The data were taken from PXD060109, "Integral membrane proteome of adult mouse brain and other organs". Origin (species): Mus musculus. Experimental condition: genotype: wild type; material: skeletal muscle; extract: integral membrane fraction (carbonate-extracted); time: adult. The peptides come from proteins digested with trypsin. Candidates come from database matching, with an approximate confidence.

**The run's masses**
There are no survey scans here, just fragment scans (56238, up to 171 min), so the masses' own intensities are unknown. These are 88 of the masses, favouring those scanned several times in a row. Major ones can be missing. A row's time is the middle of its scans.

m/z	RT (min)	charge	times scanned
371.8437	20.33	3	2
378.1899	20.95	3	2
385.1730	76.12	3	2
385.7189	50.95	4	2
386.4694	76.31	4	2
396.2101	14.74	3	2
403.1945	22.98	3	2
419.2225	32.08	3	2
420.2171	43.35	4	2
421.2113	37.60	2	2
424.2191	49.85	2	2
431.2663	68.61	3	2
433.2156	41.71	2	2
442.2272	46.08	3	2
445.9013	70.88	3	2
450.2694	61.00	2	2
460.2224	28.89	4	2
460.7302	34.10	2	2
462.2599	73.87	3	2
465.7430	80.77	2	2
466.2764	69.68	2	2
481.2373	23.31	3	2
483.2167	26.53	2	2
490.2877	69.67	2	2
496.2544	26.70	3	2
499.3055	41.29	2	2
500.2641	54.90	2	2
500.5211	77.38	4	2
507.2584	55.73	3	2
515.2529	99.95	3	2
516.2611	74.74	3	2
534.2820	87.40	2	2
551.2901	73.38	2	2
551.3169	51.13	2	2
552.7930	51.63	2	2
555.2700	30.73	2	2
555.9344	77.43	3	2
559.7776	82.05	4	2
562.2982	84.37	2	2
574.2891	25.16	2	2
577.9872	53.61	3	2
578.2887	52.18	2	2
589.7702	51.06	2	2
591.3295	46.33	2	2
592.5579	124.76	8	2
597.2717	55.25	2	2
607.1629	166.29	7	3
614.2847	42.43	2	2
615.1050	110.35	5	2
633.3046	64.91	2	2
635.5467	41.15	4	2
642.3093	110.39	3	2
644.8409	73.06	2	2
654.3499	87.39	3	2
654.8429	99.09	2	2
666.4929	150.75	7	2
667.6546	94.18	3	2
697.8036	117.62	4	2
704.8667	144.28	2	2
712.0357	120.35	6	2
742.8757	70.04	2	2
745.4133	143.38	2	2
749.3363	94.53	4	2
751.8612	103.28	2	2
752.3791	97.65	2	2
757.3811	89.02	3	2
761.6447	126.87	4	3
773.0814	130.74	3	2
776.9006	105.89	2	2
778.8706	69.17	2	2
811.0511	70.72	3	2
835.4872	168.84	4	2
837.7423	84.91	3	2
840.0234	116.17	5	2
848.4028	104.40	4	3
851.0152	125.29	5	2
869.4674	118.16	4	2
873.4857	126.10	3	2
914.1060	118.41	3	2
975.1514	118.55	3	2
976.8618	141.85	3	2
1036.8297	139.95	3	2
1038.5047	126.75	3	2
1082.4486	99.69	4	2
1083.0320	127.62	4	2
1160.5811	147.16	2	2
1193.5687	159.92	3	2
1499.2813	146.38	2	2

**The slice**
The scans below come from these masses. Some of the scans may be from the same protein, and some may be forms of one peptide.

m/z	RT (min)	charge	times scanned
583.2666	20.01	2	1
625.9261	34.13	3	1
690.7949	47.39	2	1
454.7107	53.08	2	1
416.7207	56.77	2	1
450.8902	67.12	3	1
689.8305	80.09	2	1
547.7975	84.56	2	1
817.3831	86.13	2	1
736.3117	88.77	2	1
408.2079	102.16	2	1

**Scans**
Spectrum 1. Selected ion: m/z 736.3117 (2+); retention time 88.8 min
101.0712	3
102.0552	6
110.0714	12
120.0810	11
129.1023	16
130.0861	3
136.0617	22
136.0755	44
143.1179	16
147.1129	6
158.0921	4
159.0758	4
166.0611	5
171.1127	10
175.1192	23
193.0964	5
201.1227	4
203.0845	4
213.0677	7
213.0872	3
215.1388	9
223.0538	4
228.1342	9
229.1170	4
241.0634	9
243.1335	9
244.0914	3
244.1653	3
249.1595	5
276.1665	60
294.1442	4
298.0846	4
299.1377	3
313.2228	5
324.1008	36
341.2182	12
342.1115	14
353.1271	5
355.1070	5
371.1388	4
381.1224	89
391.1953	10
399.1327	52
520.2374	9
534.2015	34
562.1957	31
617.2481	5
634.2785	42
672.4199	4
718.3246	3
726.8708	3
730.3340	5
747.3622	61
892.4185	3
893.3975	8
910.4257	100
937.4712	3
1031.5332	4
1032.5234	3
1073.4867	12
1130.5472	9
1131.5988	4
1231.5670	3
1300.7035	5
Candidate: C[+39.9949]PTGYYLNEDTR (confidence 75%)
Source protein: Fibrillin-1 (Fbn1, Q61554), if the peptide is right
Interpreted peaks: {"175.1192": "y1", "276.1665": "y2", "391.1953": "y3", "520.2374": "y4", "634.2785": "y5", "747.3622": "y6", "910.4257": "y7", "1073.4867": "y8", "1231.5670": "y10", "241.0634": "b2", "342.1115": "b3", "399.1327": "b4", "562.1957": "b5", "158.0921": "y1-NH3", "617.2481": "y5-NH3", "730.3340": "y6-NH3", "892.4185": "y7-H2O", "893.3975": "y7-NH3", "223.0538": "b2-H2O", "324.1008": "b3-H2O", "381.1224": "b4-H2O", "213.0677": "a2", "371.1388": "a4", "534.2015": "a5", "159.0758": "internal TG", "228.1342": "internal LN", "244.0914": "internal NE", "102.0552": "E immonium", "136.0755": "Y immonium"}

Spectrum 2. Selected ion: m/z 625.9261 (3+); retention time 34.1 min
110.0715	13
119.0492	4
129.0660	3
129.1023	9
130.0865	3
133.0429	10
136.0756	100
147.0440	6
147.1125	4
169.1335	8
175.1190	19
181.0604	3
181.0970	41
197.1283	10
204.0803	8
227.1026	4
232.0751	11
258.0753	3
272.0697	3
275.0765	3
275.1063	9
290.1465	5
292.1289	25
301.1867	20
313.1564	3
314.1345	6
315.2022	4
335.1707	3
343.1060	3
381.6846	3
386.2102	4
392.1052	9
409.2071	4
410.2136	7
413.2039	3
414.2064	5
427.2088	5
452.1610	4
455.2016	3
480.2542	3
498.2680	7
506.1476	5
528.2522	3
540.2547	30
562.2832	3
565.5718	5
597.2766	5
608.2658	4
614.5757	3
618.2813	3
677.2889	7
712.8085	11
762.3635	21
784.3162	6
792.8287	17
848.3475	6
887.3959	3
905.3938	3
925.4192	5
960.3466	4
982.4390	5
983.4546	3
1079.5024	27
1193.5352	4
Candidate: YQC[+57.0215]AC[+57.0215]NPGYHPTHDR (confidence 99%)
Source protein: Fibrillin-1 (Fbn1, Q61554)
Interpreted peaks: {"175.1190": "y1", "290.1465": "y2", "427.2088": "y3", "528.2522": "y4", "313.1564": "y5²⁺", "762.3635": "y6", "381.6846": "y6²⁺", "925.4192": "y7", "982.4390": "y8", "1079.5024": "y9", "540.2547": "y9²⁺", "1193.5352": "y10", "597.2766": "y10²⁺", "677.2889": "y11²⁺", "712.8085": "y12²⁺", "792.8287": "y13²⁺", "292.1289": "b2", "452.1610": "b3", "784.3162": "y13-NH3²⁺", "848.3475": "y14-NH3²⁺", "275.1063": "b2-NH3", "204.0803": "internal C[+57.0215]A-CO", "232.0751": "internal C[+57.0215]A", "392.1052": "internal C[+57.0215]AC[+57.0215]", "455.2016": "internal PGYH", "506.1476": "internal C[+57.0215]AC[+57.0215]N", "110.0715": "H immonium", "133.0429": "C(cam) immonium", "136.0756": "Y immonium"}

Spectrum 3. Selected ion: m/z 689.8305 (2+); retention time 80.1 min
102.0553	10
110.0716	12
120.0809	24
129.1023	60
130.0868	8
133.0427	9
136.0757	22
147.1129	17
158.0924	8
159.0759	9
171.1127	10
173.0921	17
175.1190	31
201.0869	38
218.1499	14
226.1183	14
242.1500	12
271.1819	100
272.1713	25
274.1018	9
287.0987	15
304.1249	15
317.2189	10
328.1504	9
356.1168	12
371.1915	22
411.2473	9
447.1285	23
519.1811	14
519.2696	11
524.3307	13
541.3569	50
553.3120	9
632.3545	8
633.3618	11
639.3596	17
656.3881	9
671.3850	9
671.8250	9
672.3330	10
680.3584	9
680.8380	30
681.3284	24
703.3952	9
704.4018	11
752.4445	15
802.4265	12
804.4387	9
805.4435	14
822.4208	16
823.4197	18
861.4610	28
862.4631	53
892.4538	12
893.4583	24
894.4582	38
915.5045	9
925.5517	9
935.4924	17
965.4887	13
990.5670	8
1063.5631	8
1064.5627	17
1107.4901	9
Candidate: [+27.9949]-SGNC[+57.0215]YLDIRPR (confidence 80%); S[+27.9949]GNC[+57.0215]YLDIRPR (confidence 5%)
The doubt is over which residue is modified.
Source protein: Fibrillin-1 (Fbn1, Q61554)
Interpreted peaks for the first candidate: {"175.1190": "y1", "272.1713": "y2", "541.3569": "y4", "656.3881": "y5", "287.0987": "b3", "447.1285": "b4", "1107.4901": "b9", "158.0924": "y1-NH3", "411.2473": "y3-NH3", "524.3307": "y4-NH3", "639.3596": "y5-NH3", "752.4445": "y6-NH3", "915.5045": "y7-NH3", "133.0427": "C(cam) immonium", "136.0757": "Y immonium"}

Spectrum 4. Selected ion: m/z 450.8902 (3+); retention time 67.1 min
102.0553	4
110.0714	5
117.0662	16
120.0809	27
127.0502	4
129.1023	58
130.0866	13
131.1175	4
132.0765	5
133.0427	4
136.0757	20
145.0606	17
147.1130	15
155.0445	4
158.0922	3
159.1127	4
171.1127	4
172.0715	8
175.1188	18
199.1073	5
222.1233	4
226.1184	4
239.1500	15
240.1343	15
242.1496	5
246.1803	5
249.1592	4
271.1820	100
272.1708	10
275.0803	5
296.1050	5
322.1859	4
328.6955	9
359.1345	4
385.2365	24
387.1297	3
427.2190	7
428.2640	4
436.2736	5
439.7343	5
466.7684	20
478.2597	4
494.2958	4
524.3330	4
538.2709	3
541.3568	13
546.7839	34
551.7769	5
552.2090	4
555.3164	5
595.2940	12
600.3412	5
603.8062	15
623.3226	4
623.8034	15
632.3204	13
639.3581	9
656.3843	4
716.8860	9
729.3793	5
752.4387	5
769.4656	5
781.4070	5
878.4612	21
Candidate: SGNC[+57.0215]YLDIRPR (confidence 99%)
Source protein: Fibrillin-1 (Fbn1, Q61554)
Interpreted peaks: {"175.1188": "y1", "272.1708": "y2", "541.3568": "y4", "271.1820": "y4²⁺", "656.3843": "y5", "328.6955": "y5²⁺", "769.4656": "y6", "385.2365": "y6²⁺", "466.7684": "y7²⁺", "546.7839": "y8²⁺", "603.8062": "y9²⁺", "632.3204": "y10²⁺", "145.0606": "b2", "158.0922": "y1-NH3", "524.3330": "y4-NH3", "639.3581": "y5-NH3", "752.4387": "y6-NH3", "538.2709": "y8-NH3²⁺", "595.2940": "y9-NH3²⁺", "623.8034": "y10-NH3²⁺", "127.0502": "b2-H2O", "117.0662": "a2", "172.0715": "internal GN", "275.0803": "internal NC[+57.0215]", "552.2090": "internal C[+57.0215]YLD", "133.0427": "C(cam) immonium", "136.0757": "Y immonium"}

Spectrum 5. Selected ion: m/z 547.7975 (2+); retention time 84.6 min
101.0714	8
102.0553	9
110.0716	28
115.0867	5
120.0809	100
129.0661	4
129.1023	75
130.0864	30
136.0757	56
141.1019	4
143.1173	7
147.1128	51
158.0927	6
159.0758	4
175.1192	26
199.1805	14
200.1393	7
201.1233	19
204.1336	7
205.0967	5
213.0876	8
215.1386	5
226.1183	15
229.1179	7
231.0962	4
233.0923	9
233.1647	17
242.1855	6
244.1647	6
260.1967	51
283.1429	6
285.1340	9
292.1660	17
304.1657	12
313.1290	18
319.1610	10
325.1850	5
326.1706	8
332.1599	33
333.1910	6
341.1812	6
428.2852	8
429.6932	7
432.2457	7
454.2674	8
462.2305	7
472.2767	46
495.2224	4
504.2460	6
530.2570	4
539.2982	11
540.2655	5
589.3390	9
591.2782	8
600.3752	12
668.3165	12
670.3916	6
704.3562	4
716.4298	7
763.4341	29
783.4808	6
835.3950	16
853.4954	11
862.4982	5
Candidate: [+27.9949]-GFVYKPDLK (confidence 90%)
Source protein: Fibrillin-1 (Fbn1, Q61554)
Interpreted peaks: {"147.1128": "y1", "260.1967": "y2", "472.2767": "y4", "600.3752": "y5", "763.4341": "y6", "862.4982": "y7", "233.0923": "b2", "332.1599": "b3", "495.2224": "b4", "835.3950": "b7", "129.1023": "y1-H2O", "130.0864": "y1-NH3", "242.1855": "y2-H2O", "454.2674": "y4-H2O", "205.0967": "a2", "304.1657": "a3", "201.1233": "internal DL-CO", "213.0876": "internal PD", "229.1179": "internal DL", "292.1660": "internal YK", "326.1706": "internal PDL", "341.1812": "internal KPD", "504.2460": "internal YKPD", "120.0809": "F immonium", "136.0757": "Y immonium"}

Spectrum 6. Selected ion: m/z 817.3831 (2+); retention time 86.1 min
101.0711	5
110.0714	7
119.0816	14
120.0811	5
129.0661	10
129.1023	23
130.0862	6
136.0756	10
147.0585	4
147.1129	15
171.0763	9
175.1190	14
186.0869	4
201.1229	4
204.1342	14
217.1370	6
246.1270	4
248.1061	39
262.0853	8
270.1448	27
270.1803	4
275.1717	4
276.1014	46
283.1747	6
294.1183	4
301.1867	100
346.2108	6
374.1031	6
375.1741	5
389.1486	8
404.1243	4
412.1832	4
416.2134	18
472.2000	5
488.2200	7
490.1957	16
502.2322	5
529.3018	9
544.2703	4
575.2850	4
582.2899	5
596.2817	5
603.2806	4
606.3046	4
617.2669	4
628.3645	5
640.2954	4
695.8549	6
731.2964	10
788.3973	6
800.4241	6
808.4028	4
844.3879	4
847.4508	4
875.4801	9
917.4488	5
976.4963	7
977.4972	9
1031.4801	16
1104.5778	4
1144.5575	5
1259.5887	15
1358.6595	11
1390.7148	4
Candidate: TC[+71.0371]VDINEC[+57.0215]VLDPGK (confidence 75%)
Source protein: Fibrillin-1 (Fbn1, Q61554), if the peptide is right
Interpreted peaks: {"147.1129": "y1", "204.1342": "y2", "301.1867": "y3", "416.2134": "y4", "529.3018": "y5", "628.3645": "y6", "788.3973": "y7", "1031.4801": "y9", "1144.5575": "y10", "1259.5887": "y11", "1358.6595": "y12", "276.1014": "b2", "490.1957": "b4", "603.2806": "b5", "129.1023": "y1-H2O", "130.0862": "y1-NH3", "283.1747": "y3-H2O", "248.1061": "a2", "575.2850": "a5", "389.1486": "internal C[+71.0371]VD", "404.1243": "internal NEC[+57.0215]", "472.2000": "internal DINE", "488.2200": "internal C[+57.0215]VLD", "502.2322": "internal C[+71.0371]VDI"}

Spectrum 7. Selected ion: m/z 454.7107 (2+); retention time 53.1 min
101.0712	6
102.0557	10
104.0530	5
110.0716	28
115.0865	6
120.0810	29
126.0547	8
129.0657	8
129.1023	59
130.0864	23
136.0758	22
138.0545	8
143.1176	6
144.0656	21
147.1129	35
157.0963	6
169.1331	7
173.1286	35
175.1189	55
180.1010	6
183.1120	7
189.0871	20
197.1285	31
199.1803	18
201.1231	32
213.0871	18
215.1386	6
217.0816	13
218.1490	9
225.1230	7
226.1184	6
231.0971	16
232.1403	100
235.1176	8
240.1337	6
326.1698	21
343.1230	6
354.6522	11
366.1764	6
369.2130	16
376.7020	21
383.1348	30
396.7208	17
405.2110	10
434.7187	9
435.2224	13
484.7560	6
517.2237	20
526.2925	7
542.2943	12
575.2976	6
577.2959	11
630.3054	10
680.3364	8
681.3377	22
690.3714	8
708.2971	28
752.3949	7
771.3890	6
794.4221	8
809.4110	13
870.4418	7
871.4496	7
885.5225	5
Candidate: ISPDLC[+47.9847]GR (confidence 90%)
Source protein: Fibrillin-1 (Fbn1, Q61554)
Interpreted peaks: {"175.1189": "y1", "232.1403": "y2", "383.1348": "y3", "708.2971": "y6", "354.6522": "y6²⁺", "201.1231": "b2", "526.2925": "b5", "183.1120": "b2-H2O", "173.1286": "a2", "326.1698": "internal PDL"}

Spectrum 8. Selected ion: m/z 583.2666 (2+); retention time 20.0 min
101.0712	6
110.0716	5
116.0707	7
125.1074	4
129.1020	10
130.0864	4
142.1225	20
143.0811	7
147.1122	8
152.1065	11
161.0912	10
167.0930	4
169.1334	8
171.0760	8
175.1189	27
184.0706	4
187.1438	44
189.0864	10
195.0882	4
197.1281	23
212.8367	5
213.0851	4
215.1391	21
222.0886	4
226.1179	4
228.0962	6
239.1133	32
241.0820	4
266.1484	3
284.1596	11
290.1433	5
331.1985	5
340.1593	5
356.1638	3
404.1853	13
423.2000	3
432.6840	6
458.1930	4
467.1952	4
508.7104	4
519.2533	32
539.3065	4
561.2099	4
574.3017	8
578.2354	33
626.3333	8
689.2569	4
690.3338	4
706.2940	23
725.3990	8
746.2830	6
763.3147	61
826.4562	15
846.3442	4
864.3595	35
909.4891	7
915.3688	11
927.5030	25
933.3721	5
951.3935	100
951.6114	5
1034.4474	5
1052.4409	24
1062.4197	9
Candidate: LTSTGQC[+71.0371]NDR (confidence 90%)
Source protein: Fibrillin-1 (Fbn1, Q61554)
Interpreted peaks: {"175.1189": "y1", "290.1433": "y2", "404.1853": "y3", "578.2354": "y4", "706.2940": "y5", "763.3147": "y6", "864.3595": "y7", "432.6840": "y7²⁺", "951.3935": "y8", "1052.4409": "y9", "215.1391": "b2", "561.2099": "y4-NH3", "746.2830": "y6-NH3", "846.3442": "y7-H2O", "933.3721": "y8-H2O", "467.1952": "y8-H2O²⁺", "197.1281": "b2-H2O", "284.1596": "b3-H2O", "187.1438": "a2", "161.0912": "internal TS-CO", "171.0760": "internal TS-H2O", "189.0864": "internal TS", "101.0712": "Q immonium"}

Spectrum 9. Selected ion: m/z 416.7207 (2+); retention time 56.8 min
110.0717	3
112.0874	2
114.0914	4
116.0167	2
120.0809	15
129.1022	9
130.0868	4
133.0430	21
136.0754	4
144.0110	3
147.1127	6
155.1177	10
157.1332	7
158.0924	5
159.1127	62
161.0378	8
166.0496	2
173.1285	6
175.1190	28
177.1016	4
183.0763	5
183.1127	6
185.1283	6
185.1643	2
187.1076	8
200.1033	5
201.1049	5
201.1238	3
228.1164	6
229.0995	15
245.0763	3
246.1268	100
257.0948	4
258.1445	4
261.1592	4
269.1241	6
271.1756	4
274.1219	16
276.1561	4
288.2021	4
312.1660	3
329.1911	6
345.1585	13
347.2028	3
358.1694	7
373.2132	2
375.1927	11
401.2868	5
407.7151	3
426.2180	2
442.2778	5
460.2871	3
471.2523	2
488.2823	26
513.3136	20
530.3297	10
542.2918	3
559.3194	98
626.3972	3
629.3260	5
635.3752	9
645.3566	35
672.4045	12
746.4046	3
Candidate: C[+57.0215]LAINNK (confidence 99%)
Source protein: GTPase, IMAP family member 7 (Gimap7, Q8R379)
Interpreted peaks: {"147.1127": "y1", "488.2823": "y4", "559.3194": "y5", "672.4045": "y6", "274.1219": "b2", "345.1585": "b3", "129.1022": "y1-H2O", "130.0868": "y1-NH3", "358.1694": "y3-NH3", "471.2523": "y4-NH3", "542.2918": "y5-NH3", "133.0430": "a1", "246.1268": "a2", "407.7151": "precursor-H2O²⁺", "157.1332": "internal LA-CO", "185.1283": "internal LA"}

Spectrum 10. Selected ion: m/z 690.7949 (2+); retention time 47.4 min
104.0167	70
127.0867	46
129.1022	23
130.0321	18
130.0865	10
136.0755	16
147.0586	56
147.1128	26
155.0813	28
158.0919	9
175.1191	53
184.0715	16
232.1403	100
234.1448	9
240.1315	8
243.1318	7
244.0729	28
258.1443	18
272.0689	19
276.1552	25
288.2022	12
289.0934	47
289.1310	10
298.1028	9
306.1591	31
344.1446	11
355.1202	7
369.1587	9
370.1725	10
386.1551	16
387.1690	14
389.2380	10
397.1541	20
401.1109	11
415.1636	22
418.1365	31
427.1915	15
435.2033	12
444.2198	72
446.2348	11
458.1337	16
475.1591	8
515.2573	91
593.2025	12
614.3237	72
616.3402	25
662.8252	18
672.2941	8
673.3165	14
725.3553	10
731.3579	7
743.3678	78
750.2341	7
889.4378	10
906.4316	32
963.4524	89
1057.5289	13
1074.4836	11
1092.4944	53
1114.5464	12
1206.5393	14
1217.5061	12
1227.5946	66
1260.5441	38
Candidate: C[+71.0371]NEGYEVAPDGR (confidence 90%)
Source protein: Fibrillin-1 (Fbn1, Q61554)
Interpreted peaks: {"175.1191": "y1", "232.1403": "y2", "444.2198": "y4", "515.2573": "y5", "614.3237": "y6", "743.3678": "y7", "906.4316": "y8", "963.4524": "y9", "1092.4944": "y10", "1206.5393": "y11", "289.0934": "b2", "418.1365": "b3", "475.1591": "b4", "158.0919": "y1-NH3", "427.1915": "y4-NH3", "725.3553": "y7-H2O", "1074.4836": "y10-H2O", "272.0689": "b2-NH3", "401.1109": "b3-NH3", "458.1337": "b4-NH3", "750.2341": "b6-NH3", "147.0586": "a1", "136.0755": "Y immonium"}

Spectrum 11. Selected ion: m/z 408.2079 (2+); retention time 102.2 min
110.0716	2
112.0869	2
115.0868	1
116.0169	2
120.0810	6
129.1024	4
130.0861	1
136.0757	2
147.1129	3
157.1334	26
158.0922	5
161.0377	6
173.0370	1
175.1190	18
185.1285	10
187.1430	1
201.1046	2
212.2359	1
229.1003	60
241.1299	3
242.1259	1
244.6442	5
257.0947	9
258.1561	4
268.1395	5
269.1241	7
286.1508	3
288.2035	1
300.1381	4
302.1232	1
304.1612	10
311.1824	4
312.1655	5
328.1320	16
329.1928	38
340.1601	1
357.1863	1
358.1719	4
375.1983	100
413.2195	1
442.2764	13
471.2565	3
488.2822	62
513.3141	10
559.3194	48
Relative to scan 9, the neutral mass is about 17.03 Da lighter. Recurring here: that scan's y1, y4 and y5. Moved by the same mass: that scan's b2 to 257.0947, b3 to 328.1320.
Candidate: C[+39.9949]LAINNK (confidence 60%)
Source protein: GTPase, IMAP family member 7 (Gimap7, Q8R379), if the peptide is right
Interpreted peaks: {"147.1129": "y1", "375.1983": "y3", "488.2822": "y4", "244.6442": "y4²⁺", "559.3194": "y5", "257.0947": "b2", "328.1320": "b3", "129.1024": "y1-H2O", "130.0861": "y1-NH3", "357.1863": "y3-H2O", "358.1719": "y3-NH3", "471.2565": "y4-NH3", "116.0169": "a1", "229.1003": "a2", "300.1381": "a3", "157.1334": "internal LA-CO", "185.1285": "internal LA"}

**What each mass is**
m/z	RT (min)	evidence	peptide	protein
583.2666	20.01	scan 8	LTSTGQC[+71.0371]NDR	Fbn1
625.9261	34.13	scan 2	YQC[+57.0215]AC[+57.0215]NPGYHPTHDR	Fbn1
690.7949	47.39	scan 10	C[+71.0371]NEGYEVAPDGR	Fbn1
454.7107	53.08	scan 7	ISPDLC[+47.9847]GR	Fbn1
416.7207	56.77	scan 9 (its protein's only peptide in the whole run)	C[+57.0215]LAINNK	Gimap7 (rests on one peptide)
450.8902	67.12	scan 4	SGNC[+57.0215]YLDIRPR	Fbn1
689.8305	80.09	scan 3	[+27.9949]-SGNC[+57.0215]YLDIRPR (site uncertain)	Fbn1
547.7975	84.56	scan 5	[+27.9949]-GFVYKPDLK	Fbn1
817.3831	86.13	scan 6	TC[+71.0371]VDINEC[+57.0215]VLDPGK (uncertain)	Fbn1, if the peptide is right
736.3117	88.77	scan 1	C[+39.9949]PTGYYLNEDTR (uncertain)	Fbn1, if the peptide is right
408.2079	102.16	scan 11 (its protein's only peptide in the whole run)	C[+39.9949]LAINNK (uncertain)	Gimap7, if the peptide is right (rests on one peptide)

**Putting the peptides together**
- Scans 2, 3, 4, 5, 7, 8 and 10: 6 peptides of Fibrillin-1 (Fbn1, Q61554). These scans cover residues 797-805, 1078-1085, 1180-1194, 1533-1543, 1843-1852 and 1960-1971 of its 2873 residues. Scans 1 and 6 may belong here too.